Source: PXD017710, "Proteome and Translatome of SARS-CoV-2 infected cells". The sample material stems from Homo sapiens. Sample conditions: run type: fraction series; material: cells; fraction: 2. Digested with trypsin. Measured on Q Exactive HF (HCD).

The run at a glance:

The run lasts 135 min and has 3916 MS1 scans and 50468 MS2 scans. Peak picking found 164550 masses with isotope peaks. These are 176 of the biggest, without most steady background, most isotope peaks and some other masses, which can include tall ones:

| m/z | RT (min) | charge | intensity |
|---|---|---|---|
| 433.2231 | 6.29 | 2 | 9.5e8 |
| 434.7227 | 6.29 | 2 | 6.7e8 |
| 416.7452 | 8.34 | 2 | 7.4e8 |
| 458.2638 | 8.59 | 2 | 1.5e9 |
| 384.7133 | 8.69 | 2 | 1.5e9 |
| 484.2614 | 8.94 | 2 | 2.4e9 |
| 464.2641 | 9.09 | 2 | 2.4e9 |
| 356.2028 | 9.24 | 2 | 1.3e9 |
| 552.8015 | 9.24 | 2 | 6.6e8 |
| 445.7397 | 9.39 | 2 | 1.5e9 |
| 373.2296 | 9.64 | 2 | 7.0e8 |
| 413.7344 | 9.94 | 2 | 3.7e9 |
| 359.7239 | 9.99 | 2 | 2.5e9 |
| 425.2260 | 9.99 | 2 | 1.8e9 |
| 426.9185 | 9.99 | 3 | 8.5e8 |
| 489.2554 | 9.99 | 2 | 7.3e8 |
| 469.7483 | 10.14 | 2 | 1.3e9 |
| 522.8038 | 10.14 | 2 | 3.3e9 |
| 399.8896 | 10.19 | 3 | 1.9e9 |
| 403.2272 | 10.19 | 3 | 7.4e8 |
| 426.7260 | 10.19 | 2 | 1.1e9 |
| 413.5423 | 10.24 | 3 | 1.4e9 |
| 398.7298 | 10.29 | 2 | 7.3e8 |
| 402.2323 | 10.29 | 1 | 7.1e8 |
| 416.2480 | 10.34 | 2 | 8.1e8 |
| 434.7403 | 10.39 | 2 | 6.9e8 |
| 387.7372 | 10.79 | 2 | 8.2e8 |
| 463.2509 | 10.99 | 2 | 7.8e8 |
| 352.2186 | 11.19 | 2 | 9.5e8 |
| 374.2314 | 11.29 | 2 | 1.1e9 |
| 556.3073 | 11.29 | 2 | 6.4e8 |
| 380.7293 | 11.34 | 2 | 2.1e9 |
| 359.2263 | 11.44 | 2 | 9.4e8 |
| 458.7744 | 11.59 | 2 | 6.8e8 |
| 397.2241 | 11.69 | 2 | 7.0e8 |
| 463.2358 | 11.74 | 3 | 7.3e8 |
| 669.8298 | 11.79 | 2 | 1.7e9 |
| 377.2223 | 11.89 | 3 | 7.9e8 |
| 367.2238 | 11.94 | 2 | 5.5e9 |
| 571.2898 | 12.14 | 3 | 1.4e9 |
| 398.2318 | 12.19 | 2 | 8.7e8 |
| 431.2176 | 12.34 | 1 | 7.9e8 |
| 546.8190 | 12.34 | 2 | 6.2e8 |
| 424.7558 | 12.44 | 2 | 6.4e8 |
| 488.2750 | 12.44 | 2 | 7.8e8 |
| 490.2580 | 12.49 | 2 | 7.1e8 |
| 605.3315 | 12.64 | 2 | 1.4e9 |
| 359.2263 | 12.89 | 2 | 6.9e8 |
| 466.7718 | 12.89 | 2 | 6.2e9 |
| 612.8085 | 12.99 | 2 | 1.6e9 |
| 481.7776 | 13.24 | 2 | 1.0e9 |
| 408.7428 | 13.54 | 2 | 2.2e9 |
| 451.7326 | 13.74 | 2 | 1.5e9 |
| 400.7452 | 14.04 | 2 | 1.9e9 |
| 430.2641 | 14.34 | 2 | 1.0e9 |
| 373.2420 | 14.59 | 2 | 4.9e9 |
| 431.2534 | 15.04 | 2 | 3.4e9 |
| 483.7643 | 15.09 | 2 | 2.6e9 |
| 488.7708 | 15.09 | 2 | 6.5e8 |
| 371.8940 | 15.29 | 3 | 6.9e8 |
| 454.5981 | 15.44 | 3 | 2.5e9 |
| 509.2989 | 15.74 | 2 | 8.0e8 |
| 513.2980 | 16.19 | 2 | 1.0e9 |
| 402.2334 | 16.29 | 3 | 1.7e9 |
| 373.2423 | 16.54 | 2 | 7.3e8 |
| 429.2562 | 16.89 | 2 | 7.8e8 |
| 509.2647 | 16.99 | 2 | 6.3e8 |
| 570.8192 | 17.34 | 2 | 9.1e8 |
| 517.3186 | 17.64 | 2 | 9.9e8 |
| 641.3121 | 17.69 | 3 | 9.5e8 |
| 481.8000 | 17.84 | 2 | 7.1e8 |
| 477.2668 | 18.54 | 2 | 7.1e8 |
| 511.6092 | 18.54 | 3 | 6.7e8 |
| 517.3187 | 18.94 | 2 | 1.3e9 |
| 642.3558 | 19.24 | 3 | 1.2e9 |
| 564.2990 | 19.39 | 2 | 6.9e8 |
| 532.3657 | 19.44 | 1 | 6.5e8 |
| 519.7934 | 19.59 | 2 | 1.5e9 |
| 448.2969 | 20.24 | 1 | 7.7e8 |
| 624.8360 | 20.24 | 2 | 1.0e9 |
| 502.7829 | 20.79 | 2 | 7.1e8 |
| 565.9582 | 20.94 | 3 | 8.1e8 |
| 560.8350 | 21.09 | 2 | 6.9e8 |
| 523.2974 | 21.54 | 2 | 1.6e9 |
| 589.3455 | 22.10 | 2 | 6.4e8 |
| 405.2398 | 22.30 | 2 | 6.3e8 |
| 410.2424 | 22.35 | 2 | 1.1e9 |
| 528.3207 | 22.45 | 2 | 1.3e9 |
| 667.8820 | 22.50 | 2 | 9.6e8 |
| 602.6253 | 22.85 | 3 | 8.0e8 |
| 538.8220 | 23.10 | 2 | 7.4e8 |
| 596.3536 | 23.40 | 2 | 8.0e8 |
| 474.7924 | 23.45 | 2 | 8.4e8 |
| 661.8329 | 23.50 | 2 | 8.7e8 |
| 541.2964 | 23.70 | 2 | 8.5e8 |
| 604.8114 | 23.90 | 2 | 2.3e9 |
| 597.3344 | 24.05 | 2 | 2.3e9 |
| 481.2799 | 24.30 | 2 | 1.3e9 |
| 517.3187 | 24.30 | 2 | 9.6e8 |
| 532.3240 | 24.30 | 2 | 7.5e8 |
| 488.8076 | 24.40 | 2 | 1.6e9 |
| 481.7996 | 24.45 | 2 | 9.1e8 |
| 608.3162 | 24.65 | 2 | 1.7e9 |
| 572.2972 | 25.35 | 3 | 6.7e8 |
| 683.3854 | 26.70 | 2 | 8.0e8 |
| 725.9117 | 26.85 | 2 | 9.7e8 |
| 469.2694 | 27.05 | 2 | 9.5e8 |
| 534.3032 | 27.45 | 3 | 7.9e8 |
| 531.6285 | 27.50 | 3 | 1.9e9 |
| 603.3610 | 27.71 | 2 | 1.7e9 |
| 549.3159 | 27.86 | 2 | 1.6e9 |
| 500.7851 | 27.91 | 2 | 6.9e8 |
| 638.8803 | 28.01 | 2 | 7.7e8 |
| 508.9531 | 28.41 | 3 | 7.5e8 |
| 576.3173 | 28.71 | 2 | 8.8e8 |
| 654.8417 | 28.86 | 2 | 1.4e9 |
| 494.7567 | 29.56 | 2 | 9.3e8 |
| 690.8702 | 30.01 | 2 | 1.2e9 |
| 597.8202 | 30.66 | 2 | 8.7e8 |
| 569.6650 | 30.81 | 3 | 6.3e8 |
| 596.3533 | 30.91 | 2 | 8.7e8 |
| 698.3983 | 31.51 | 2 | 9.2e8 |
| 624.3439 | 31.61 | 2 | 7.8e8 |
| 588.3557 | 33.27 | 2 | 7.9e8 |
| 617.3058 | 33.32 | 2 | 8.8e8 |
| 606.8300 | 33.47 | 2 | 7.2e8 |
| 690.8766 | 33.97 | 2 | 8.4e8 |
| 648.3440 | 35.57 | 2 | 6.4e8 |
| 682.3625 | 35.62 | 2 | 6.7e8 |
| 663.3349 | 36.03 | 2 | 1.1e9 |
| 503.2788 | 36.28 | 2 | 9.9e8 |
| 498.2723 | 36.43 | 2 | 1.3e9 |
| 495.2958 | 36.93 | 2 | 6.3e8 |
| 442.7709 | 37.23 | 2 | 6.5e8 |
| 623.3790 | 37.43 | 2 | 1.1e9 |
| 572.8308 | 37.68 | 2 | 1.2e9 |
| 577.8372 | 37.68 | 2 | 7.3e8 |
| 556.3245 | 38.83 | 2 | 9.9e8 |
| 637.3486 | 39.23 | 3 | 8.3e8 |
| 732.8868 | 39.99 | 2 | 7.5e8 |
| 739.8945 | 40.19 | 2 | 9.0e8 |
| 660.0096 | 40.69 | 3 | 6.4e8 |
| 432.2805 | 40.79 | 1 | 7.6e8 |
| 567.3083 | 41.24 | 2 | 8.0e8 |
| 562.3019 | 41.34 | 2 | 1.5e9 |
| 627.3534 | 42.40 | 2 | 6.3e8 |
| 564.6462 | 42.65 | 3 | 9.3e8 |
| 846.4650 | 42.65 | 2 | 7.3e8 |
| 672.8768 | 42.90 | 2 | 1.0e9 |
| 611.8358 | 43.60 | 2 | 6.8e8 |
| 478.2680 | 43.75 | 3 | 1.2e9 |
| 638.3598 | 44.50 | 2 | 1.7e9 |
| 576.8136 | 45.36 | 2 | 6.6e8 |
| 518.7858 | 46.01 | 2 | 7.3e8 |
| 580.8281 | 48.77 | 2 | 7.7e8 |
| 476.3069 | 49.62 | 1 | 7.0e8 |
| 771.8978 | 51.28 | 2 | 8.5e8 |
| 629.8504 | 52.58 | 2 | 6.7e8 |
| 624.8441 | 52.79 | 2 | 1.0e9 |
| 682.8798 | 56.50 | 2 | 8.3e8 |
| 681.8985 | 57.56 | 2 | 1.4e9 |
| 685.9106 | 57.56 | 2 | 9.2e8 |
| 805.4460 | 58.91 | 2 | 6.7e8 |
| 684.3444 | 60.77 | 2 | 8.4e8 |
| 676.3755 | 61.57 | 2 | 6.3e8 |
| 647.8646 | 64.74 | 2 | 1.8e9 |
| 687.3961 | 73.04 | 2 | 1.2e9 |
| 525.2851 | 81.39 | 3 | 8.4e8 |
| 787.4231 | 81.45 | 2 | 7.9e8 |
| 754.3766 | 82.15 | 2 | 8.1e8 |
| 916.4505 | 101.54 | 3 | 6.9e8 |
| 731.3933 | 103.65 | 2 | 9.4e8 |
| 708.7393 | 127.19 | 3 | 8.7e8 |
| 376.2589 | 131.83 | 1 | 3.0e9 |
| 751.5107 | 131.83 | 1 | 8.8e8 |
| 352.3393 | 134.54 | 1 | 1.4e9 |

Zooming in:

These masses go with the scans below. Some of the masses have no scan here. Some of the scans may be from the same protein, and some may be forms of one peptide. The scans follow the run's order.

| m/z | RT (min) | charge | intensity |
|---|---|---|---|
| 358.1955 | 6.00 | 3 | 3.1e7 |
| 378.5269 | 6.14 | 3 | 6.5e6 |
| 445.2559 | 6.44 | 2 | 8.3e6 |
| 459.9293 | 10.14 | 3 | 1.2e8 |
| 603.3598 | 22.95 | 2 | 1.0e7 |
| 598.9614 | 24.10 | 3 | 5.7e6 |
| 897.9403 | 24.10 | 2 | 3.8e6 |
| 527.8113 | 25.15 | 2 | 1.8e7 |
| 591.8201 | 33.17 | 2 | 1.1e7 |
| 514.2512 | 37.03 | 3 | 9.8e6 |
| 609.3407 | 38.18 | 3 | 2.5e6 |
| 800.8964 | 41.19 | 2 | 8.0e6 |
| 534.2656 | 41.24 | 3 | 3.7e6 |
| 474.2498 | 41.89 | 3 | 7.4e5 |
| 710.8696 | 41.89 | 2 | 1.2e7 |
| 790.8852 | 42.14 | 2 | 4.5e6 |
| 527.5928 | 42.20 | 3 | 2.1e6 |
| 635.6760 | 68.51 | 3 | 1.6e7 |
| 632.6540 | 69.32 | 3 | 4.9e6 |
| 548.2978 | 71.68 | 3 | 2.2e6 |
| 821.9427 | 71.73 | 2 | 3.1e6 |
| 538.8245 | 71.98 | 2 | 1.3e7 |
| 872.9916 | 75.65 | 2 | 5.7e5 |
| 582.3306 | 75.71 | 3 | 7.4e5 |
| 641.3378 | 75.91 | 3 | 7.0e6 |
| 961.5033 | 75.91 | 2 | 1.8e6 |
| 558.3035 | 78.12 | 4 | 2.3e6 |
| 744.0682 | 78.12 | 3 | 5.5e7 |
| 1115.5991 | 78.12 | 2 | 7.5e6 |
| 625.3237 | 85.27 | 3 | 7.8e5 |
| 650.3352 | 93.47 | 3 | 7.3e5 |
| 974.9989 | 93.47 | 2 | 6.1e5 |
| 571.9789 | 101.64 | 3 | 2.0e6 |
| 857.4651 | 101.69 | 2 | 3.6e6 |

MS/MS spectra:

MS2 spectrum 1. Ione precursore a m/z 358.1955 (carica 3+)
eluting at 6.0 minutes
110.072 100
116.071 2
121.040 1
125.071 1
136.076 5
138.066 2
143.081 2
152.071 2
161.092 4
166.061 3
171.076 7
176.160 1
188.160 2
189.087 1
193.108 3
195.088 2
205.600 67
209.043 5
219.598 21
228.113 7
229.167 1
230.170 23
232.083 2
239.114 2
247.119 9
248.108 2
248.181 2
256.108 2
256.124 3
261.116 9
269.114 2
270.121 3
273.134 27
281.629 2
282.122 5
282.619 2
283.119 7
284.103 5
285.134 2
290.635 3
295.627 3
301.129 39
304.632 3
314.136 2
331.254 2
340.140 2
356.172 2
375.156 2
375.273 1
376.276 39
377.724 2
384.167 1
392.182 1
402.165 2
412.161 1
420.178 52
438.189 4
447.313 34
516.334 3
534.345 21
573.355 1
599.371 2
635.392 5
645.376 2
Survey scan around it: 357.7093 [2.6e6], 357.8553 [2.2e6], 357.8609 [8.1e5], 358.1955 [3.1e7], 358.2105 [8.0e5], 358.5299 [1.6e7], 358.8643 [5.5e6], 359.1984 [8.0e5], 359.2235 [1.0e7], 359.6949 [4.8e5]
Candidate peptides:
1) HYHTSAK[+229.1629]	0.95
Protein: Ras-related protein Rab-21 (RAB21, Q9UL25)
What each peak is: 110.072 -> imm H, 420.178 -> b3-H2O, 376.276 -> y1, 301.129 -> b2, 447.313 -> y2, 273.134 -> a2, 230.170 -> cleaved tag, 534.345 -> y3, 219.598 -> b3++, 261.116 -> b4-H2O++, 171.076 -> internal TS-H2O, 283.119 -> b2-H2O, 136.076 -> imm Y, 635.392 -> y4, 161.092 -> internal TS-CO, 438.189 -> b3, 270.121 -> b4++, 304.632 -> b5-H2O++, 516.334 -> y3-H2O, 239.114 -> internal HT, 377.724 -> y5-H2O++, 189.087 -> internal TS

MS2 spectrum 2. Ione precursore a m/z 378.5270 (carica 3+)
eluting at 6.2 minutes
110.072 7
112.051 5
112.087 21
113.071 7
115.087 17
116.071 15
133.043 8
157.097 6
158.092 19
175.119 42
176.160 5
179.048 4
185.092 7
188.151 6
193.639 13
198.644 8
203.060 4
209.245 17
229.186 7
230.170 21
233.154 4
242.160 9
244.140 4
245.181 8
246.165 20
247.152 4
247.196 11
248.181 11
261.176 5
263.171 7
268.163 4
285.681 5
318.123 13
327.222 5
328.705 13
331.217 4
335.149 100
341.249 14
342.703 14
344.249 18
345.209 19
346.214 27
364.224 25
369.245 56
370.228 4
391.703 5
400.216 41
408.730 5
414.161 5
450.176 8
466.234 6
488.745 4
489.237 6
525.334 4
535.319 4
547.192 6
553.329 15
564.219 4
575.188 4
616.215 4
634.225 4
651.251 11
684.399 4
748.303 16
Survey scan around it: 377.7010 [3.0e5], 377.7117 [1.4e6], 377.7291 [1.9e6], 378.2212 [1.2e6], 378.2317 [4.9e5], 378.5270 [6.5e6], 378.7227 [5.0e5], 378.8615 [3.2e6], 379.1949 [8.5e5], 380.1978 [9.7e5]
Candidate peptides:
1) [+229.1629]-RPSNDC[+57.0215]R	0.99
Protein: Sushi domain-containing protein 2 (SUSD2, Q9UGT4)
What each peak is: 335.149 -> y2, 175.119 -> y1, 400.216 -> b5++, 230.170 -> cleaved tag, 112.087 -> imm R-NH3, 158.092 -> y1-NH3, 748.303 -> y6, 553.329 -> b3-NH3, 342.703 -> b4++, 193.639 -> b1++, 318.123 -> y2-NH3, 651.251 -> y5, 450.176 -> y3, 133.043 -> imm C(cam), 185.092 -> internal PS, 547.192 -> y4-NH3, 157.097 -> internal PS-CO, 285.681 -> b3++, 414.161 -> internal PSND, 391.703 -> b5-NH3++, 564.219 -> y4, 684.399 -> b4, 634.225 -> y5-NH3

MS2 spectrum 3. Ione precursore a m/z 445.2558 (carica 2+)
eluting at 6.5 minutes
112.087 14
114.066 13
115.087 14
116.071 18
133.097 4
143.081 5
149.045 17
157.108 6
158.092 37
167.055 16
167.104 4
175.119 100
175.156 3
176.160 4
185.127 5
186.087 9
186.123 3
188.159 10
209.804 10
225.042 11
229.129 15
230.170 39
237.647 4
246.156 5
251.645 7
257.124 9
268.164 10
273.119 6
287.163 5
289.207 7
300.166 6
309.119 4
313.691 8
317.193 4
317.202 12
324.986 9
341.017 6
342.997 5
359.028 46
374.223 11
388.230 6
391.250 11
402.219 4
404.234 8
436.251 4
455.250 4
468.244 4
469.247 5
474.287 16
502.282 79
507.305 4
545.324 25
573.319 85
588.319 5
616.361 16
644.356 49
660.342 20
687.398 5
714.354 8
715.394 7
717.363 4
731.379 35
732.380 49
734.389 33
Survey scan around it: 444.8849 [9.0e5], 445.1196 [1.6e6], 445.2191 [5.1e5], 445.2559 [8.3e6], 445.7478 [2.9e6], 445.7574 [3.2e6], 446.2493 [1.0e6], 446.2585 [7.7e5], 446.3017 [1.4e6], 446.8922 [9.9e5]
Candidate peptides:
1) [+229.1629]-SGQAAAR	0.99
Protein: Copine-1 (CPNE1, Q99829) (or a close relative)
What each peak is: 175.119 -> y1, 573.319 -> b4, 502.282 -> b3, 644.356 -> b5, 230.170 -> cleaved tag, 158.092 -> y1-NH3, 545.324 -> a4, 474.287 -> a3, 616.361 -> a5, 229.129 -> y2-NH3, 112.087 -> imm R-NH3, 115.087 -> internal AA-CO, 317.202 -> b1, 374.223 -> b2, 257.124 -> internal GQA, 186.087 -> internal GQ, 289.207 -> a1, 715.394 -> b6, 300.166 -> y3-NH3, 157.108 -> y1-H2O, 388.230 -> y4, 687.398 -> a6, 143.081 -> internal AA, 246.156 -> y2, 317.193 -> y3, 436.251 -> precursor-H2O++

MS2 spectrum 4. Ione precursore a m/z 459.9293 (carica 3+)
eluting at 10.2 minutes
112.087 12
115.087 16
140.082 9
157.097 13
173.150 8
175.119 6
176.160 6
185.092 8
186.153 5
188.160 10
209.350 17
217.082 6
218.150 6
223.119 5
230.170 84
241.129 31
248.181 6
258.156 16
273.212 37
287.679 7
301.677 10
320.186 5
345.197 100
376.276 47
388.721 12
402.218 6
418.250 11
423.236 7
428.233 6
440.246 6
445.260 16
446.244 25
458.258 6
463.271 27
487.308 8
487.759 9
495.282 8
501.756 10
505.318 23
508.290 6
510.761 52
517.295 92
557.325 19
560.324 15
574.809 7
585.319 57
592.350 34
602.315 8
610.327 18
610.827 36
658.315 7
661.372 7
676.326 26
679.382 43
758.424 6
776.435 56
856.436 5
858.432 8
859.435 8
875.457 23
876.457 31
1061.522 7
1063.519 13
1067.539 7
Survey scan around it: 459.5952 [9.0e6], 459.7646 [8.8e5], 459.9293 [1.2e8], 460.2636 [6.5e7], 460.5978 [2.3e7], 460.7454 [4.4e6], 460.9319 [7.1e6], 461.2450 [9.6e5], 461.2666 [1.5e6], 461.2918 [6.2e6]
Candidate peptides:
1) [+229.1629]-DTRPSSEK[+229.1629]	0.99
Protein: Phosphoacetylglucosamine mutase (PGM3, O95394)
What each peak is: 345.197 -> b1, 517.295 -> y7++, 230.170 -> cleaved tag, 585.319 -> b3-NH3, 776.435 -> y5, 376.276 -> y1, 679.382 -> y4, 592.350 -> y3, 446.244 -> b2, 505.318 -> y2, 258.156 -> internal TR, 157.097 -> internal PS-CO, 112.087 -> imm R-NH3, 388.721 -> y5++, 418.250 -> a2, 301.677 -> b3++, 501.756 -> b7++, 185.092 -> internal PS, 487.308 -> y2-H2O, 661.372 -> y4-H2O, 428.233 -> b2-H2O, 217.082 -> internal SE, 508.290 -> y7-H2O++, 458.258 -> y6-NH3++, 758.424 -> y5-H2O, 856.436 -> b6-NH3

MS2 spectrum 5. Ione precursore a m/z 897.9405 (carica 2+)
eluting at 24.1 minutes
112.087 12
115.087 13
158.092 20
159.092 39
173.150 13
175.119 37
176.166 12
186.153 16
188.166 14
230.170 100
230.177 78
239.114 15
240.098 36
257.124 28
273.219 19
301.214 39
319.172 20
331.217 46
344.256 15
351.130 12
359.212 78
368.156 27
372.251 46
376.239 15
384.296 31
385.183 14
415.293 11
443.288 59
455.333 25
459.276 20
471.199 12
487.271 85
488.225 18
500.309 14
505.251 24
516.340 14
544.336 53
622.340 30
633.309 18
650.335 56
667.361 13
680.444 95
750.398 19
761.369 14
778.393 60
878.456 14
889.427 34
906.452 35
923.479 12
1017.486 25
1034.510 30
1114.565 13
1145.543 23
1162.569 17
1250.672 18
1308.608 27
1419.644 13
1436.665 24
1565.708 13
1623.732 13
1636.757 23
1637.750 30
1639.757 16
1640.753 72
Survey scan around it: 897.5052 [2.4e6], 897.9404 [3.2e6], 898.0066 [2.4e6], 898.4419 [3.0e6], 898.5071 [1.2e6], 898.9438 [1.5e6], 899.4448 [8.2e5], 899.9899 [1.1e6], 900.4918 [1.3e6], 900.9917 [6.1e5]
Candidate peptides:
1) [+229.1629]-EQYQQQQQWGSR	0.99
Protein: Heterogeneous nuclear ribonucleoprotein D0 (HNRNPD, Q14103)
What each peak is: 230.170 -> cleaved tag, 487.271 -> b2, 359.212 -> b1, 778.393 -> b4, 650.335 -> b3, 331.217 -> a1, 159.092 -> imm W, 175.119 -> y1, 906.452 -> b5, 889.427 -> y7, 1034.510 -> b6, 622.340 -> a3, 257.124 -> internal QQ, 1308.608 -> y10, 1017.486 -> y8, 1436.665 -> y11, 505.251 -> y4, 1145.543 -> y9, 158.092 -> y1-NH3, 459.276 -> a2, 319.172 -> y3, 750.398 -> a4, 488.225 -> y4-NH3, 633.309 -> y5, 1162.569 -> b7, 878.456 -> a5, 761.369 -> y6, 385.183 -> internal QQQ, 1419.644 -> y11-NH3, 112.087 -> imm R-NH3

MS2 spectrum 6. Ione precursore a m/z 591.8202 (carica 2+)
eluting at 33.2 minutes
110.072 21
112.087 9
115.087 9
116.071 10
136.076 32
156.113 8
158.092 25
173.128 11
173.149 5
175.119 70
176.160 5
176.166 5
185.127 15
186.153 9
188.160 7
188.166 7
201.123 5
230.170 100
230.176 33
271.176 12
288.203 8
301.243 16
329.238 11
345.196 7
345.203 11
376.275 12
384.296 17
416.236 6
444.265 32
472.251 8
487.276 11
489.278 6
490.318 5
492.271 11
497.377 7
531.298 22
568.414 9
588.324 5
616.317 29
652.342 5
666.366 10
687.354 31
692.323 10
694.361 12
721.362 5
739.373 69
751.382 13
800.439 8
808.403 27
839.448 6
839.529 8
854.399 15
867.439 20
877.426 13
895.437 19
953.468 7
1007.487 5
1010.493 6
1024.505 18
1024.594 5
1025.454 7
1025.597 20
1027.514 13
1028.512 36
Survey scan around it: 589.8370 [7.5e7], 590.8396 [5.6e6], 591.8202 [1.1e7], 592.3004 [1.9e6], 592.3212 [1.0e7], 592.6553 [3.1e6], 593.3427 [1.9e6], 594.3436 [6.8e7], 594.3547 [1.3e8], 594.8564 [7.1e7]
Candidate peptides:
1) [+229.1629]-VDSYGGSLR	0.99
Protein: Basement membrane-specific heparan sulfate proteoglycan core protein (HSPG2, P98160)
What each peak is: 230.170 -> cleaved tag, 175.119 -> y1, 739.373 -> y7, 444.265 -> b2, 136.076 -> imm Y, 808.403 -> b6, 158.092 -> y1-NH3, 531.298 -> b3, 867.439 -> a7, 895.437 -> b7, 301.243 -> a1, 854.399 -> y8, 877.426 -> b7-H2O, 751.382 -> b5, 694.361 -> b4, 271.176 -> y2-NH3, 173.128 -> internal SL-CO, 329.238 -> b1, 666.366 -> a4, 112.087 -> imm R-NH3, 288.203 -> y2, 472.251 -> y5-NH3, 489.278 -> y5, 201.123 -> internal SL, 721.362 -> y7-H2O, 652.342 -> y6

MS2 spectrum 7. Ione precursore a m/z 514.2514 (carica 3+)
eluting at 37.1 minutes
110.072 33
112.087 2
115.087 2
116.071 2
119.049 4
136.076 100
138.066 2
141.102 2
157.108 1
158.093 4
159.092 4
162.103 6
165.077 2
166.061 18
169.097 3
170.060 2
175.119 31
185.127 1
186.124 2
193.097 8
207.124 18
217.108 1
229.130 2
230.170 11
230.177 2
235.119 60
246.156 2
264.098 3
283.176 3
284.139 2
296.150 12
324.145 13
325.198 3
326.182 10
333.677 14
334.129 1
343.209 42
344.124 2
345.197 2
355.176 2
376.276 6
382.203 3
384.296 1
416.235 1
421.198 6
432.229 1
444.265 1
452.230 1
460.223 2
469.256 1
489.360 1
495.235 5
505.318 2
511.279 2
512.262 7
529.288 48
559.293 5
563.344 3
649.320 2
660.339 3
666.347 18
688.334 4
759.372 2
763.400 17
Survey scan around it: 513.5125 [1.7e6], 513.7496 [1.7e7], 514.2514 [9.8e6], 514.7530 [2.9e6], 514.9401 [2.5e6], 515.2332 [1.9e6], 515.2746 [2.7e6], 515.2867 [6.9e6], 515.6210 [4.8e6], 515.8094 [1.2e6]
Candidate peptides: no reliable match

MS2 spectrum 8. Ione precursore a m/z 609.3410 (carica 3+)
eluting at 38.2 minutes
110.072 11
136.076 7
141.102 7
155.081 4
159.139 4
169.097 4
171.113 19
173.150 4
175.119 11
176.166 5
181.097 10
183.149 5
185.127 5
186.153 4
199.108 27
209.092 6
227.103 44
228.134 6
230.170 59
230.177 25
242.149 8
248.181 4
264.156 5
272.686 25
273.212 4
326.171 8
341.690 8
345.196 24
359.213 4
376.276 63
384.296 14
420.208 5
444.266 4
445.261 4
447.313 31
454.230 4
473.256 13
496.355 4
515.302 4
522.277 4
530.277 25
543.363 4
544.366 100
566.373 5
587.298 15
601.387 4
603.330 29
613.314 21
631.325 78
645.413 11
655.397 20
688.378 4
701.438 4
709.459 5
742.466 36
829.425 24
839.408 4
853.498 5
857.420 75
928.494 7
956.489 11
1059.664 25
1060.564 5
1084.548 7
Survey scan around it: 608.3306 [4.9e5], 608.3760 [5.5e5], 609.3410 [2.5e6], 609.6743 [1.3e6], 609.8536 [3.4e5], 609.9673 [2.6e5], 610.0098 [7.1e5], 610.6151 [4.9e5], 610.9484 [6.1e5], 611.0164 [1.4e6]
Candidate peptides:
1) [+229.1629]-DQGTPEVQPTPAK[+229.1629]	0.99
Protein: ATP-dependent DNA helicase Q5 (RECQL5, O94762)
What each peak is: 544.366 -> y3, 631.325 -> b4, 857.420 -> b6, 376.276 -> y1, 230.170 -> cleaved tag, 227.103 -> internal PE, 742.466 -> y5, 447.313 -> y2, 603.330 -> a4, 199.108 -> internal TP, 272.686 -> y3++, 530.277 -> b3, 345.196 -> b1, 829.425 -> a6, 613.314 -> b4-H2O, 171.113 -> internal TP-CO, 473.256 -> b2, 645.413 -> y4, 956.489 -> b7, 181.097 -> internal TP-H2O, 326.171 -> internal PEV, 928.494 -> a7, 1084.548 -> b8, 141.102 -> internal PA-CO, 209.092 -> internal PE-H2O, 228.134 -> internal VQ, 853.498 -> y6-NH3, 839.408 -> b6-H2O, 454.230 -> internal PEVQ, 169.097 -> internal PA, 445.261 -> a2

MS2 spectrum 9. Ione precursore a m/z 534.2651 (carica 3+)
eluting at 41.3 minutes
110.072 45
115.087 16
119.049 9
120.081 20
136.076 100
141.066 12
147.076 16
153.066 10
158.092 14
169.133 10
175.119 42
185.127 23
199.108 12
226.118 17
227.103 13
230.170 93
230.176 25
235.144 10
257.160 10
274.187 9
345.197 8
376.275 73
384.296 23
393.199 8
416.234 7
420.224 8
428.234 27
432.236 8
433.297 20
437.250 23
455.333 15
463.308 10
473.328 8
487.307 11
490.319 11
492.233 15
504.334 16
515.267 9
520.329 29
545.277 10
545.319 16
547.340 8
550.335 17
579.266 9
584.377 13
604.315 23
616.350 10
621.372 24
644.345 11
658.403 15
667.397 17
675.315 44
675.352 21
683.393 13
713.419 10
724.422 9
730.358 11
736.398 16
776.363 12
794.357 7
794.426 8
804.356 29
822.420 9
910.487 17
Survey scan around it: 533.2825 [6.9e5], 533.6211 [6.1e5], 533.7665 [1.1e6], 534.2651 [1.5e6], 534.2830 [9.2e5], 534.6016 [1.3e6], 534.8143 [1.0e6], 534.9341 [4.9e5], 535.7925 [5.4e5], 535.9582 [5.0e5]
Candidate peptides:
1) [+229.1629]-M[+15.9949]DSTNADALYVR	0.99
Protein: DnaJ homolog subfamily C member 7 (DNAJC7, Q99615)
What each peak is: 136.076 -> imm Y, 230.170 -> cleaved tag, 175.119 -> y1, 428.234 -> b2-CH4SO, 621.372 -> y5, 437.250 -> y3, 550.335 -> y4, 736.398 -> y6, 492.233 -> b2, 158.092 -> y1-NH3, 730.358 -> b5-CH4SO, 257.160 -> y2-NH3, 515.267 -> b3-CH4SO, 274.187 -> y2, 579.266 -> b3, 420.224 -> y3-NH3, 794.357 -> b5

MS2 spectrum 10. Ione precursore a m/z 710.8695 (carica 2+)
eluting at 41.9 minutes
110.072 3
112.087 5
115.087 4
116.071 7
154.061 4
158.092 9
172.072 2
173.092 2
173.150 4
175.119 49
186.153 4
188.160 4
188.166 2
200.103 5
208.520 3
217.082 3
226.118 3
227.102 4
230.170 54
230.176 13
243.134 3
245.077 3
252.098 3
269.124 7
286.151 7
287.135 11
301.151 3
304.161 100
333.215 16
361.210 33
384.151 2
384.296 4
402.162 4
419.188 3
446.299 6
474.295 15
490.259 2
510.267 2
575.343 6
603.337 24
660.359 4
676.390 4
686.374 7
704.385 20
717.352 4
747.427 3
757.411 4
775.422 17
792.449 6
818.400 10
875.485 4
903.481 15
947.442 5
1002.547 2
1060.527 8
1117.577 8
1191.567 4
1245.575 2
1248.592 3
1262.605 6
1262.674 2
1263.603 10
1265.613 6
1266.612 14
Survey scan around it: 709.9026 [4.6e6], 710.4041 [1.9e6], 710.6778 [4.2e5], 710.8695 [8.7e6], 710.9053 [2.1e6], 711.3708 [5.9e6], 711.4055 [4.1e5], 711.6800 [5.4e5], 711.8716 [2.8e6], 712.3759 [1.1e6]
Candidate peptides:
1) [+229.1629]-MIETAQVDER	0.99
Protein: Ras-related protein Rab-21 (RAB21, Q9UL25)
What each peak is: 304.161 -> y2, 230.170 -> cleaved tag, 175.119 -> y1, 361.210 -> b1, 603.337 -> b3, 704.385 -> b4, 775.422 -> b5, 333.215 -> a1, 474.295 -> b2, 903.481 -> b6, 287.135 -> y2-NH3, 818.400 -> y7, 158.092 -> y1-NH3, 1117.577 -> b8, 1060.527 -> y9, 286.151 -> y2-H2O, 686.374 -> b4-H2O, 446.299 -> a2, 575.343 -> a3, 947.442 -> y8, 112.087 -> imm R-NH3, 200.103 -> internal AQ, 875.485 -> a6, 676.390 -> a4, 757.411 -> b5-H2O, 717.352 -> y6, 402.162 -> y3-NH3, 301.151 -> internal TAQ, 245.077 -> internal DE, 747.427 -> a5, 217.082 -> internal DE-CO, 419.188 -> y3, 243.134 -> internal IE, 1002.547 -> b7, 173.092 -> internal TA

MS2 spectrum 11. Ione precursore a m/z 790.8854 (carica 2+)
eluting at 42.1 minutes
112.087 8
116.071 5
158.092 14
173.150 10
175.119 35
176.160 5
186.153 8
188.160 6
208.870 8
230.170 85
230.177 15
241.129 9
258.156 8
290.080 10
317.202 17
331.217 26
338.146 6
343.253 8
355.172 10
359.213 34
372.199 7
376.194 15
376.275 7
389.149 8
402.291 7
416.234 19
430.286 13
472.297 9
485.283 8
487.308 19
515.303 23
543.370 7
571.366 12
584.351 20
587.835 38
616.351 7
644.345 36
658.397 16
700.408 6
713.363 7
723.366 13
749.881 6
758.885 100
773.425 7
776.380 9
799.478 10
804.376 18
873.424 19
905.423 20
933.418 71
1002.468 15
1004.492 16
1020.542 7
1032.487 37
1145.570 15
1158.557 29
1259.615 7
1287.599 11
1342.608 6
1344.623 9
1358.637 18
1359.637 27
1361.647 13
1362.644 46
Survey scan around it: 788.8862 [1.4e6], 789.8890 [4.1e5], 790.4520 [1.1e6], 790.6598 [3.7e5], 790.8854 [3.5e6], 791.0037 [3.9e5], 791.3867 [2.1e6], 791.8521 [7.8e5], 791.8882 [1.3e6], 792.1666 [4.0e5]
Candidate peptides:
1) [+229.1629]-EGVEC[+57.0215]EVINM[+15.9949]R	0.99
Protein: Pyruvate dehydrogenase E1 component subunit beta, mitochondrial (PDHB, P11177)
What each peak is: 758.885 -> precursor-CH4SO++, 230.170 -> cleaved tag, 933.418 -> b6, 1032.487 -> b7, 644.345 -> b4, 175.119 -> y1, 359.213 -> b1, 1158.557 -> y10-CH4SO, 331.217 -> a1, 515.303 -> b3, 905.423 -> a6, 584.351 -> y5-CH4SO, 873.424 -> y7-CH4SO, 416.234 -> b2, 487.308 -> a3, 804.376 -> b5, 1004.492 -> a7, 1145.570 -> b8, 1002.468 -> y8-CH4SO, 158.092 -> y1-NH3, 776.380 -> a5, 485.283 -> y4-CH4SO, 258.156 -> y2-CH4SO, 389.149 -> internal VEC[+57.0215], 112.087 -> imm R-NH3, 1259.615 -> b9, 616.351 -> a4, 372.199 -> y3-CH4SO

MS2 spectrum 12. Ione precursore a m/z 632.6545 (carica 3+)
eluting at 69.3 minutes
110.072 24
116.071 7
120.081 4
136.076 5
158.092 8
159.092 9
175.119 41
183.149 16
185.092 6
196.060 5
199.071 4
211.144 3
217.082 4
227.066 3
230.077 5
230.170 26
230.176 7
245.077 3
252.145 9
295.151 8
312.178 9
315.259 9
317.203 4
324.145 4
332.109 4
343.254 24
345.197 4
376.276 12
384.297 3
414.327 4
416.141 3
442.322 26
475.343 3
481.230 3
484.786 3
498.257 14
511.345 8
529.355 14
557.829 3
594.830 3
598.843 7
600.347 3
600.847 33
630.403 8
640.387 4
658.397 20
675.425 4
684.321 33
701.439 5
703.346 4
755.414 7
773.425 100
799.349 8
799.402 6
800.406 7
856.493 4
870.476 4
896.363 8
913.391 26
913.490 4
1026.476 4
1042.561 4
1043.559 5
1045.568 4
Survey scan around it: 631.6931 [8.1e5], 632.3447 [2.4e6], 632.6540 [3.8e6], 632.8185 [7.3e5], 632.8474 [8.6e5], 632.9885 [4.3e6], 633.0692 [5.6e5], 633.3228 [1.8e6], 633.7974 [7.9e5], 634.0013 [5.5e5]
Candidate peptides:
1) [+229.1629]-LVSEDPINDGEWHR	0.99
Protein: Basement membrane-specific heparan sulfate proteoglycan core protein (HSPG2, P98160)
What each peak is: 773.425 -> b5, 175.119 -> y1, 684.321 -> y5, 230.170 -> cleaved tag, 442.322 -> b2, 913.391 -> y7, 110.072 -> imm H, 343.254 -> b1, 658.397 -> b4, 183.149 -> internal PI-CO, 498.257 -> y3, 529.355 -> b3, 159.092 -> imm W, 315.259 -> a1, 312.178 -> y2, 896.363 -> y7-NH3, 511.345 -> b3-H2O, 799.349 -> y6, 295.151 -> y2-NH3, 630.403 -> a4, 158.092 -> y1-NH3, 755.414 -> b5-H2O, 230.077 -> internal ND, 324.145 -> internal WH, 1026.476 -> y8, 332.109 -> internal SED, 217.082 -> internal SE, 870.476 -> b6, 414.327 -> a2, 199.071 -> internal SE-H2O, 640.387 -> b4-H2O, 481.230 -> y3-NH3, 211.144 -> internal PI, 227.066 -> internal ED-H2O, 416.141 -> internal NDGE, 245.077 -> internal ED

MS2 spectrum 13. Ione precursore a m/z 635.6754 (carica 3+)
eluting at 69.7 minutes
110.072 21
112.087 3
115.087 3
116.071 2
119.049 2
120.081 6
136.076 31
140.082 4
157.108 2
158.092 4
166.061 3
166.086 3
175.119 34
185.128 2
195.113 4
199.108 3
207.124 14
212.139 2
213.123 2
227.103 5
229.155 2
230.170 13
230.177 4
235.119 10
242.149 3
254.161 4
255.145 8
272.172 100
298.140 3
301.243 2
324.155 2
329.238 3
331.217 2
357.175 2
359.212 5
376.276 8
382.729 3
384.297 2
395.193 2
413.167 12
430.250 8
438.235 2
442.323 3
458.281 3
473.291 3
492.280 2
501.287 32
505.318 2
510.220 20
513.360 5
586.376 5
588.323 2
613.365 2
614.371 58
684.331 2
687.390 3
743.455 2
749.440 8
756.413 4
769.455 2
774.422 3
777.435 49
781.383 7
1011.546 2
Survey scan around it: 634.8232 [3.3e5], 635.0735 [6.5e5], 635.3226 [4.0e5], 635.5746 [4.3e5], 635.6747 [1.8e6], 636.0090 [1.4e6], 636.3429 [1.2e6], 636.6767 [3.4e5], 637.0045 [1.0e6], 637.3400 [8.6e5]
Candidate peptides:
1) [+229.1629]-EAALYPHLPPEADPR	0.99
Protein: Sequestosome-1 (SQSTM1, Q13501)
What each peak is: 272.172 -> y2, 614.371 -> b4, 777.435 -> b5, 175.119 -> y1, 501.287 -> b3, 136.076 -> imm Y, 110.072 -> imm H, 510.220 -> internal PPEAD, 207.124 -> internal PH-CO, 230.170 -> cleaved tag, 413.167 -> internal PEAD, 235.119 -> internal PH, 430.250 -> b2, 255.145 -> y2-NH3, 749.440 -> a5, 781.383 -> y7, 359.212 -> b1, 227.103 -> internal PE, 586.376 -> a4, 158.092 -> y1-NH3, 195.113 -> internal PP, 254.161 -> y2-H2O, 199.108 -> internal PE-CO, 298.140 -> internal PEA, 473.291 -> a3, 112.087 -> imm R-NH3, 395.193 -> internal PPEA, 1011.546 -> b7, 324.155 -> internal PPE, 185.128 -> internal AL, 684.331 -> y6, 157.108 -> y1-H2O, 331.217 -> a1

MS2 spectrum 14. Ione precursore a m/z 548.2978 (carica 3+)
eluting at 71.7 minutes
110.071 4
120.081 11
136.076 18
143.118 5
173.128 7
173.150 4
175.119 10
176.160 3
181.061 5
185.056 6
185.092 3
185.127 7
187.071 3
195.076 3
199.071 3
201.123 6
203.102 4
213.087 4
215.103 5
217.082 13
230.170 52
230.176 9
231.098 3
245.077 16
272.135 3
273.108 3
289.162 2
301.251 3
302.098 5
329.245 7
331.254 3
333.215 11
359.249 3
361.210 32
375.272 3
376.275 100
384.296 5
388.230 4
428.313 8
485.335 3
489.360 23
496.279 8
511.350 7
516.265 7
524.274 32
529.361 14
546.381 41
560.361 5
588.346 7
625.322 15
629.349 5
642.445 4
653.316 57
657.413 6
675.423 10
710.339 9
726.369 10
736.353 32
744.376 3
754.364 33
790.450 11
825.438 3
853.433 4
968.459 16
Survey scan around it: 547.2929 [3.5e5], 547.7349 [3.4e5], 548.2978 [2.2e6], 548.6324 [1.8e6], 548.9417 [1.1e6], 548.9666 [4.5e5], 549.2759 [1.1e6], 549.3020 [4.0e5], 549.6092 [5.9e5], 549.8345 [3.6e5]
Candidate peptides:
1) [+229.1629]-MYETVDEGLK[+229.1629]	0.99
Protein: Protein O-glucosyltransferase 3 (POGLUT3, Q7Z4H8)
What each peak is: 376.275 -> y1, 653.316 -> b3, 230.170 -> cleaved tag, 546.381 -> y3, 754.364 -> b4, 736.353 -> b4-H2O, 524.274 -> b2, 361.210 -> b1, 489.360 -> y2, 136.076 -> imm Y, 968.459 -> b6, 245.077 -> internal DE, 625.322 -> a3, 217.082 -> internal DE-CO, 790.450 -> y5, 333.215 -> a1, 675.423 -> y4, 726.369 -> a4, 496.279 -> a2, 173.128 -> internal TV-CO, 657.413 -> y4-H2O, 201.123 -> internal TV, 302.098 -> internal DEG, 215.103 -> internal VD, 203.102 -> internal ET-CO, 853.433 -> b5, 213.087 -> internal ET-H2O, 825.438 -> a5, 187.071 -> internal EG, 359.249 -> y1-NH3, 231.098 -> internal ET

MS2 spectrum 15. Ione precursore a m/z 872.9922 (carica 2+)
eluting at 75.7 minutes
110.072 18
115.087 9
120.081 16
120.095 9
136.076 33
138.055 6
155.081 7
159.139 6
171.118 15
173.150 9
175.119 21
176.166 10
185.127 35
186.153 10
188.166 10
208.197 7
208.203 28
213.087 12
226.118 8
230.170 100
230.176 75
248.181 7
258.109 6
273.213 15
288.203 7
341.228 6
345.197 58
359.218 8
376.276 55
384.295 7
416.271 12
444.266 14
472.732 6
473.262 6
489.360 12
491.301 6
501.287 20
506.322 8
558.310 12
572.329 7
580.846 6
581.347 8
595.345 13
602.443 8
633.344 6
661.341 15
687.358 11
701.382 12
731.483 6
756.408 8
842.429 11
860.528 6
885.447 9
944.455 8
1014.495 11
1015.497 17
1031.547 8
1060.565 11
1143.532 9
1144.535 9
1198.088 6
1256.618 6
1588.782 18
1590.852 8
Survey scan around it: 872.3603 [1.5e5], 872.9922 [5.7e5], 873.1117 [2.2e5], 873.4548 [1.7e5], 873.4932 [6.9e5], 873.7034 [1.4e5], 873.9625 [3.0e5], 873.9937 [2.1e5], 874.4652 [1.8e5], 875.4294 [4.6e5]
Candidate peptides:
1) [+229.1629]-DVGGPTEEELLK[+229.1629]	0.99
Protein: BTB/POZ domain-containing protein KCTD3 (KCTD3, Q9Y597)
What each peak is: 230.170 -> cleaved tag, 345.197 -> b1, 376.276 -> y1, 501.287 -> b3, 444.266 -> b2, 558.310 -> b4, 416.271 -> a2, 489.360 -> y2, 1014.495 -> b8, 1144.535 -> b9 iso1, 1143.532 -> b9, 885.447 -> b7, 602.443 -> y3, 756.408 -> b6, 860.528 -> y5, 731.483 -> y4, 1256.618 -> b10

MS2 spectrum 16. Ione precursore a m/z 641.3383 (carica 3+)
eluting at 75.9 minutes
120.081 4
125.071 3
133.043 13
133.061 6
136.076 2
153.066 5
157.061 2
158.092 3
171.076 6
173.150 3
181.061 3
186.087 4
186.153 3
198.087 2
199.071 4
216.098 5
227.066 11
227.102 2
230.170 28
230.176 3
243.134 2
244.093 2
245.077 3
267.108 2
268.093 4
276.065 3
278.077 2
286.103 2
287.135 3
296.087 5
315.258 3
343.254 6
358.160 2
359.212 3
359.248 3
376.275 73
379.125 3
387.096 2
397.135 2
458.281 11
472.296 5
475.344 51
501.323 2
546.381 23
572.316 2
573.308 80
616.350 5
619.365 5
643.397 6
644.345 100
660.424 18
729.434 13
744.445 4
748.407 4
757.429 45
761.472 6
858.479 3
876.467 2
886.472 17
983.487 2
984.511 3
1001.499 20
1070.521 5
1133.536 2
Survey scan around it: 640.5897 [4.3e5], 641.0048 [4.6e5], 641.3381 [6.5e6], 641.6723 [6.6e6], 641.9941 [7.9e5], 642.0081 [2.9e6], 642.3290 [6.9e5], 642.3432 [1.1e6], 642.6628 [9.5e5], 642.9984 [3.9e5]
Candidate peptides:
1) [+229.1629]-LDDAIEDC[+57.0215]TNAVK[+229.1629]	0.99
Protein: DnaJ homolog subfamily C member 7 (DNAJC7, Q99615)
What each peak is: 644.345 -> b4, 573.308 -> b3, 376.275 -> y1, 475.344 -> y2, 757.429 -> b5, 230.170 -> cleaved tag, 546.381 -> y3, 1001.499 -> b7, 660.424 -> y4, 886.472 -> b6, 729.434 -> a5, 133.043 -> imm C(cam), 227.066 -> internal ED-H2O, 458.281 -> b2, 761.472 -> y5, 643.397 -> y4-NH3, 343.254 -> b1, 216.098 -> internal TN, 616.350 -> a4, 186.087 -> internal NA, 744.445 -> y5-NH3, 287.135 -> internal TNA, 245.077 -> internal ED, 858.479 -> a6, 158.092 -> internal NA-CO, 359.248 -> y1-NH3, 276.065 -> internal DC[+57.0215], 315.258 -> a1, 983.487 -> b7-H2O, 198.087 -> internal TN-H2O, 243.134 -> internal IE, 358.160 -> internal IED

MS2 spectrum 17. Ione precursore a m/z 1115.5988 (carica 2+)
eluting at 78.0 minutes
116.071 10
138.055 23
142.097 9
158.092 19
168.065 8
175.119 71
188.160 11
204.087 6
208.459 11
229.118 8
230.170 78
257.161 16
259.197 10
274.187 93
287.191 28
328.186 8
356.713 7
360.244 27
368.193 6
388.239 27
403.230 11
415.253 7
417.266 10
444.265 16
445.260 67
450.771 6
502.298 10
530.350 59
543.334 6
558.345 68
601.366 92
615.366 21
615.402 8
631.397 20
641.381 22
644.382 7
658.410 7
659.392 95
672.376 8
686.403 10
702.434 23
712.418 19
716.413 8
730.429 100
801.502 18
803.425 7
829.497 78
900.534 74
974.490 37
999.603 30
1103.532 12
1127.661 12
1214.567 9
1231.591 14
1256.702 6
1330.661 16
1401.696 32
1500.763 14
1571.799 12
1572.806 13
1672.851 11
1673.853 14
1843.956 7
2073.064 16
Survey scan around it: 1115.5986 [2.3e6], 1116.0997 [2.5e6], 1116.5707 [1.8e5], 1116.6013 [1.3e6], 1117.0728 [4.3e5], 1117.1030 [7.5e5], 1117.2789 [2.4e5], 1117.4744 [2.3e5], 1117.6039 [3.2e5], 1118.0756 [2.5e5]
Candidate peptides:
1) [+229.1629]-GTGLTAVAVQEGNSDVVEVR	0.99
Protein: Sushi domain-containing protein 2 (SUSD2, Q9UGT4)
What each peak is: 730.429 -> b6, 659.392 -> b5, 274.187 -> y2, 601.366 -> y5, 829.497 -> b7, 230.170 -> cleaved tag, 900.534 -> b8, 175.119 -> y1, 558.345 -> b4, 445.260 -> b3, 530.350 -> a4, 974.490 -> y9, 1401.696 -> y13, 999.603 -> b9, 287.191 -> b1, 388.239 -> b2, 360.244 -> a2, 702.434 -> a6, 641.381 -> b5-H2O, 631.397 -> a5, 712.418 -> b6-H2O, 158.092 -> y1-NH3, 801.502 -> a7, 257.161 -> y2-NH3, 1330.661 -> y12, 1231.591 -> y11, 1673.853 -> y16 iso1, 1500.763 -> y14, 1572.806 -> y15 iso1, 1571.799 -> y15, 1127.661 -> b10, 1103.532 -> y10, 1672.851 -> y16, 403.230 -> y3, 259.197 -> a1, 502.298 -> y4, 417.266 -> a3, 1214.567 -> y11-NH3, 229.118 -> internal VE, 328.186 -> internal VVE, 803.425 -> y7, 1256.702 -> b11

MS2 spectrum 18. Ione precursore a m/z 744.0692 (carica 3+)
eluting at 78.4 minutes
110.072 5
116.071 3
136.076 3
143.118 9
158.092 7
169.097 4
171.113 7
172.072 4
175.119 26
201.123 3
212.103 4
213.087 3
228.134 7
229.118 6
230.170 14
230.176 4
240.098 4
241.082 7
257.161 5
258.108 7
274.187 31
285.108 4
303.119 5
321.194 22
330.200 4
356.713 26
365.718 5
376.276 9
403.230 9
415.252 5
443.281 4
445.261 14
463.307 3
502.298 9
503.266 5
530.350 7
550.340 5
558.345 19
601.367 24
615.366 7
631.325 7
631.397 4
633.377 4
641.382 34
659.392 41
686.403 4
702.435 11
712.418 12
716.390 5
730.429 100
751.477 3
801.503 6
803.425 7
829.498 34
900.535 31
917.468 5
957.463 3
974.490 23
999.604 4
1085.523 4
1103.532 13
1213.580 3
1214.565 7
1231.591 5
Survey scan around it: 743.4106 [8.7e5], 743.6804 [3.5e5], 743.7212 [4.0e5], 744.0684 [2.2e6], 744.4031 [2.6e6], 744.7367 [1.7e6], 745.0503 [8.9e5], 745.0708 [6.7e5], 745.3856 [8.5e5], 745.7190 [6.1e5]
Same neutral mass as scan 17, in a different charge state and at about the same time. Shared peaks include that scan's y2, y3, y4, y5, y7, y9, y10 and y11.
Candidate peptides:
1) [+229.1629]-GTGLTAVAVQEGNSDVVEVR	0.99
Protein: Sushi domain-containing protein 2 (SUSD2, Q9UGT4)
What each peak is: 730.429 -> b6, 659.392 -> b5, 829.498 -> b7, 641.382 -> b5-H2O, 274.187 -> y2, 900.535 -> b8, 175.119 -> y1, 601.367 -> y5, 974.490 -> y9, 558.345 -> b4, 230.170 -> cleaved tag, 445.261 -> b3, 1103.532 -> y10, 712.418 -> b6-H2O, 702.435 -> a6, 143.118 -> internal GL-CO, 502.298 -> y4, 403.230 -> y3, 171.113 -> internal GL, 228.134 -> internal VQ, 530.350 -> a4, 803.425 -> y7, 158.092 -> y1-NH3, 1214.565 -> y11-NH3, 258.108 -> internal QE, 801.503 -> a7, 229.118 -> internal VE, 257.161 -> y2-NH3, 1231.591 -> y11, 716.390 -> y6, 917.468 -> y8, 999.604 -> b9, 631.397 -> a5, 1085.523 -> y10-H2O, 240.098 -> internal QE-H2O, 172.072 -> internal GN, 201.123 -> internal VE-CO, 957.463 -> y9-NH3, 1213.580 -> y11-H2O

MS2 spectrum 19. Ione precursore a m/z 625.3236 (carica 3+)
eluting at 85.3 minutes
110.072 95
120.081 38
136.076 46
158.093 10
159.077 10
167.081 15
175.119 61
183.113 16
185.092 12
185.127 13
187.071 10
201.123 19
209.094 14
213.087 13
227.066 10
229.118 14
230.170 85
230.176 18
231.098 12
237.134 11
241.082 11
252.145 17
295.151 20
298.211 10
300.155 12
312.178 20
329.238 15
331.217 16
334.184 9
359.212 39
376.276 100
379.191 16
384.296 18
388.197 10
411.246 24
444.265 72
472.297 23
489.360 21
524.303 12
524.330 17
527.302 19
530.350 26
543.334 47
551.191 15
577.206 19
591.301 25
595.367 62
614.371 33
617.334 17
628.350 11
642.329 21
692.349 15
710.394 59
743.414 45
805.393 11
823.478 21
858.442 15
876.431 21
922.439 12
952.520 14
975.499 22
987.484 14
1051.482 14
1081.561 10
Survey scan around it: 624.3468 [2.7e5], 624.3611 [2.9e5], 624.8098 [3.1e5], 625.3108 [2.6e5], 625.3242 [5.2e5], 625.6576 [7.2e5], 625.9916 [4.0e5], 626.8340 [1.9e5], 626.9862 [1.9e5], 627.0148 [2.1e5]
Candidate peptides:
1) [+229.1629]-VDM[+15.9949]TTEEIDALVHR	0.99
Protein: Methionine aminopeptidase 1D, mitochondrial (METAP1D, Q6UB28)
What each peak is: 110.072 -> imm H, 230.170 -> cleaved tag, 444.265 -> b2, 595.367 -> y5, 175.119 -> y1, 710.394 -> y6, 591.301 -> b3, 411.246 -> y3, 642.329 -> y11++, 823.478 -> y7, 295.151 -> y2-NH3, 312.178 -> y2, 527.302 -> b3-CH4SO, 524.330 -> y4, 858.442 -> b6-CH4SO, 329.238 -> b1, 692.349 -> b4, 952.520 -> y8, 1051.482 -> b7, 987.484 -> b7-CH4SO, 300.155 -> internal IDA, 922.439 -> b6, 628.350 -> b4-CH4SO, 1081.561 -> y9, 158.093 -> y1-NH3

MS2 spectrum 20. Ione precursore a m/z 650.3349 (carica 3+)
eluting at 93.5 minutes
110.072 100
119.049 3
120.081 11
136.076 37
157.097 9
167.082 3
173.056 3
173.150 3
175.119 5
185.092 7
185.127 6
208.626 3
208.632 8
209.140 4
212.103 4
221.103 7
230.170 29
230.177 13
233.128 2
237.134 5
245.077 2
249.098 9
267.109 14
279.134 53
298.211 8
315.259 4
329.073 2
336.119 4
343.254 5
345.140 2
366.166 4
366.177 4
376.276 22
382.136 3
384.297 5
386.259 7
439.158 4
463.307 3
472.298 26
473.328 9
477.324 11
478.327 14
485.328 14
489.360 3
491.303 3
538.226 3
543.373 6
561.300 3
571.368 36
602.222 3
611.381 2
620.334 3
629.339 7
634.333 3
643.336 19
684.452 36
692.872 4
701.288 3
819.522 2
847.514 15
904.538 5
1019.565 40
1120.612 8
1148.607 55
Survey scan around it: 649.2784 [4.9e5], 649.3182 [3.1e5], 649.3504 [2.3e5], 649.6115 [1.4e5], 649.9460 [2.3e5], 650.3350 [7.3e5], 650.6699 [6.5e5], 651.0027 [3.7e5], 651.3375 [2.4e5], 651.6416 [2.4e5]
Candidate peptides:
1) [+229.1629]-IEVLYGDEHVAQSPY	0.99
Protein: Protein O-glucosyltransferase 3 (POGLUT3, Q7Z4H8)
What each peak is: 110.072 -> imm H, 1148.607 -> b8, 279.134 -> y2, 1019.565 -> b7, 136.076 -> imm Y, 684.452 -> b4, 571.368 -> b3, 230.170 -> cleaved tag, 472.298 -> b2, 643.336 -> b9++, 847.514 -> b5, 267.109 -> internal EH, 249.098 -> internal EH-H2O, 157.097 -> internal SP-CO, 1120.612 -> a8, 185.092 -> internal SP, 543.373 -> a3, 237.134 -> internal HV, 343.254 -> b1, 904.538 -> b6, 439.158 -> internal GDEH, 209.140 -> internal HV-CO, 692.872 -> b10++, 336.119 -> internal YGD, 366.166 -> y3, 366.177 -> internal EHV, 315.259 -> a1, 634.333 -> b9-H2O++, 173.056 -> internal GD, 382.136 -> internal DEH, 167.082 -> internal SP-H2O, 819.522 -> a5, 245.077 -> internal DE

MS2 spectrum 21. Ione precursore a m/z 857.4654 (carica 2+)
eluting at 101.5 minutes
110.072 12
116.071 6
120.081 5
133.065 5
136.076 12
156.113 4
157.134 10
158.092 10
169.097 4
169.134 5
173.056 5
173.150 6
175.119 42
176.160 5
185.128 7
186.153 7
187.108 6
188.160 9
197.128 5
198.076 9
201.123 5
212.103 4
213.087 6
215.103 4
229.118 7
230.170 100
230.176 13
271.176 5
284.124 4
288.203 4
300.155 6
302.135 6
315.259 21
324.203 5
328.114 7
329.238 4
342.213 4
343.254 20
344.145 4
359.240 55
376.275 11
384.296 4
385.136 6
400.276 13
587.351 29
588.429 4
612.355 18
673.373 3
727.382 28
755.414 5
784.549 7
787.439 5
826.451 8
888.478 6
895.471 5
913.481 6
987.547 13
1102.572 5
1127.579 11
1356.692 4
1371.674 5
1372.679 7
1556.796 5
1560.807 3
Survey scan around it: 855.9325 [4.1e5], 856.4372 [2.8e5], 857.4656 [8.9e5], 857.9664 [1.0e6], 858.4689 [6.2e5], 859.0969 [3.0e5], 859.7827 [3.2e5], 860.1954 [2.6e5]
Candidate peptides:
1) [+229.1629]-LGPDDVSVDIDAIR	0.99
Protein: Ubiquitin-protein ligase E3A (UBE3A, Q05086)
What each peak is: 230.170 -> cleaved tag, 359.240 -> y3, 175.119 -> y1, 587.351 -> y5, 727.382 -> b5, 315.259 -> a1, 343.254 -> b1, 612.355 -> b4, 987.547 -> y9, 400.276 -> b2, 1127.579 -> b9, 157.134 -> internal AI-CO, 158.092 -> y1-NH3, 826.451 -> b6, 328.114 -> internal PDD, 185.128 -> internal AI, 1372.679 -> y13 iso1, 229.118 -> internal DI, 300.155 -> internal IDA, 302.135 -> internal DVS, 385.136 -> internal GPDD, 913.481 -> b7, 213.087 -> internal PD, 187.108 -> internal VS, 888.478 -> y8, 201.123 -> internal DI-CO, 271.176 -> y2-NH3, 895.471 -> b7-H2O, 1371.674 -> y13, 1102.572 -> y10, 342.213 -> y3-NH3, 344.145 -> internal DID, 288.203 -> y2, 284.124 -> internal DVS-H2O, 215.103 -> internal DV, 169.097 -> internal VS-H2O

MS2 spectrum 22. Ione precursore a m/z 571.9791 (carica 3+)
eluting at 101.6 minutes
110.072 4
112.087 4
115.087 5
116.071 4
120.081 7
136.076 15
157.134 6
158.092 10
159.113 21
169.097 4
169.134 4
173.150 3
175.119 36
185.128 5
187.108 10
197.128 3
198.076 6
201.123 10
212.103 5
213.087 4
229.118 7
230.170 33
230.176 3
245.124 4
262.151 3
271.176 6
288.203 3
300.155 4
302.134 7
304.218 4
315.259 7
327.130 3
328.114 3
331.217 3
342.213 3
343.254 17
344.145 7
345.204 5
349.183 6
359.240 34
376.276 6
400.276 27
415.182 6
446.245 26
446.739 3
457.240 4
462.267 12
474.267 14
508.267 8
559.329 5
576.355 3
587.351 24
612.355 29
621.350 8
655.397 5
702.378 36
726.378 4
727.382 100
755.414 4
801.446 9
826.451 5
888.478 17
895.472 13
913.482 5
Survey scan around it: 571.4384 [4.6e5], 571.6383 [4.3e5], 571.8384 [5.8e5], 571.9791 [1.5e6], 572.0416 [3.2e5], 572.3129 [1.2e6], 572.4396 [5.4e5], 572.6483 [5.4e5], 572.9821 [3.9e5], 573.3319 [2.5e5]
The same neutral mass as scan 21, in a different charge state and at about the same time. Recurring here: that scan's b5, b6, b7, y1, y2, y3, y5 and y8.
Candidate peptides:
1) [+229.1629]-LGPDDVSVDIDAIR	0.99
Protein: Ubiquitin-protein ligase E3A (UBE3A, Q05086)
What each peak is: 727.382 -> b5, 702.378 -> y6, 175.119 -> y1, 359.240 -> y3, 230.170 -> cleaved tag, 612.355 -> b4, 400.276 -> b2, 587.351 -> y5, 159.113 -> internal VS-CO, 888.478 -> y8, 343.254 -> b1, 474.267 -> y4, 895.472 -> b7-H2O, 158.092 -> y1-NH3, 187.108 -> internal VS, 201.123 -> internal DI-CO, 801.446 -> y7, 344.145 -> internal DID, 315.259 -> a1, 229.118 -> internal DI, 302.134 -> internal DVS, 415.182 -> internal DIDA, 271.176 -> y2-NH3, 157.134 -> internal AI-CO, 826.451 -> b6, 185.128 -> internal AI, 913.482 -> b7, 300.155 -> internal IDA, 112.087 -> imm R-NH3, 457.240 -> y4-NH3, 213.087 -> internal PD, 169.097 -> internal VS-H2O, 342.213 -> y3-NH3, 288.203 -> y2, 328.114 -> internal PDD

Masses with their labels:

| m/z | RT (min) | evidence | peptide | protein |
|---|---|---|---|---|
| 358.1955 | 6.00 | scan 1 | HYHTSAK[+229.1629] | RAB21 |
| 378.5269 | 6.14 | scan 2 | [+229.1629]-RPSNDC[+57.0215]R | SUSD2 |
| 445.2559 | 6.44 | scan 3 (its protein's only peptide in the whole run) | [+229.1629]-SGQAAAR | CPNE1 (or a close relative) (rests on one peptide) |
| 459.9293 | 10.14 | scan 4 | [+229.1629]-DTRPSSEK[+229.1629] | PGM3 |
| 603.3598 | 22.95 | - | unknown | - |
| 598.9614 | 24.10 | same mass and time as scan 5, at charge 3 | [+229.1629]-EQYQQQQQWGSR | HNRNPD |
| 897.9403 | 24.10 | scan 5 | [+229.1629]-EQYQQQQQWGSR | HNRNPD |
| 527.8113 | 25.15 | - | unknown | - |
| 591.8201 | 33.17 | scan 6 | [+229.1629]-VDSYGGSLR | HSPG2 |
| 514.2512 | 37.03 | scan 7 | unknown | - |
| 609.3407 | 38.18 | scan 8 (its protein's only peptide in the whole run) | [+229.1629]-DQGTPEVQPTPAK[+229.1629] | RECQL5 (rests on one peptide) |
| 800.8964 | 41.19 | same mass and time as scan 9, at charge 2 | [+229.1629]-M[+15.9949]DSTNADALYVR | DNAJC7 |
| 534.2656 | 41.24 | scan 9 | [+229.1629]-M[+15.9949]DSTNADALYVR | DNAJC7 |
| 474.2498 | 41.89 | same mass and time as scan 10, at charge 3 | [+229.1629]-MIETAQVDER | RAB21 |
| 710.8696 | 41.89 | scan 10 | [+229.1629]-MIETAQVDER | RAB21 |
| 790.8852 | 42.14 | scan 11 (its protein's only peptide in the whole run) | [+229.1629]-EGVEC[+57.0215]EVINM[+15.9949]R | PDHB (rests on one peptide) |
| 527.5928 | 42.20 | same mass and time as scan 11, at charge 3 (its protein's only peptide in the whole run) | [+229.1629]-EGVEC[+57.0215]EVINM[+15.9949]R | PDHB (rests on one peptide) |
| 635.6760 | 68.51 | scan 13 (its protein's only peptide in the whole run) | [+229.1629]-EAALYPHLPPEADPR | SQSTM1 (rests on one peptide) |
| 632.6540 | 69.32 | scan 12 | [+229.1629]-LVSEDPINDGEWHR | HSPG2 |
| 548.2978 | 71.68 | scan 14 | [+229.1629]-MYETVDEGLK[+229.1629] | POGLUT3 |
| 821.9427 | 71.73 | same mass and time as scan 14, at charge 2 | [+229.1629]-MYETVDEGLK[+229.1629] | POGLUT3 |
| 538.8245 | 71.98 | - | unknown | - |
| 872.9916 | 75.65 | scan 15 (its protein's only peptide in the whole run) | [+229.1629]-DVGGPTEEELLK[+229.1629] | KCTD3 (rests on one peptide) |
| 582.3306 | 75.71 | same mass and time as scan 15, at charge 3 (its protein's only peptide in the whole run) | [+229.1629]-DVGGPTEEELLK[+229.1629] | KCTD3 (rests on one peptide) |
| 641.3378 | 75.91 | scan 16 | [+229.1629]-LDDAIEDC[+57.0215]TNAVK[+229.1629] | DNAJC7 |
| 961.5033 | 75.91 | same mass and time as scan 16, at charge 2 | [+229.1629]-LDDAIEDC[+57.0215]TNAVK[+229.1629] | DNAJC7 |
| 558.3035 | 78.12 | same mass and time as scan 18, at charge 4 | [+229.1629]-GTGLTAVAVQEGNSDVVEVR | SUSD2 |
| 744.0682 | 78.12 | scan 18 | [+229.1629]-GTGLTAVAVQEGNSDVVEVR | SUSD2 |
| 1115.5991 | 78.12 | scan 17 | [+229.1629]-GTGLTAVAVQEGNSDVVEVR | SUSD2 |
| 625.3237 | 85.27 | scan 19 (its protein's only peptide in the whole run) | [+229.1629]-VDM[+15.9949]TTEEIDALVHR | METAP1D (rests on one peptide) |
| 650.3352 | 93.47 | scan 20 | [+229.1629]-IEVLYGDEHVAQSPY | POGLUT3 |
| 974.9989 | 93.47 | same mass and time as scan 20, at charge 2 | [+229.1629]-IEVLYGDEHVAQSPY | POGLUT3 |
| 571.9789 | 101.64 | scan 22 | [+229.1629]-LGPDDVSVDIDAIR | UBE3A |
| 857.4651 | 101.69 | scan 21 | [+229.1629]-LGPDDVSVDIDAIR | UBE3A |

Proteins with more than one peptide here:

- Scans 1 and 10: 2 peptides of Ras-related protein Rab-21 (RAB21, Q9UL25). These scans cover residues 158-164 and 180-189 of its 225 residues.
- Scans 2, 17 and 18: 2 peptides of Sushi domain-containing protein 2 (SUSD2, Q9UGT4). These scans cover residues 433-439 and 500-519 of its 822 residues.
- Scans 6 and 12: 2 peptides of Basement membrane-specific heparan sulfate proteoglycan core protein (HSPG2, P98160). These scans cover residues 607-615 and 4282-4295 of its 4391 residues.
- Scans 9 and 16: 2 peptides of DnaJ homolog subfamily C member 7 (DNAJC7, Q99615). These scans cover residues 205-216 and 310-322 of its 494 residues.
- Scans 14 and 20: 2 peptides of Protein O-glucosyltransferase 3 (POGLUT3, Q7Z4H8). These scans cover residues 106-130 of its 507 residues.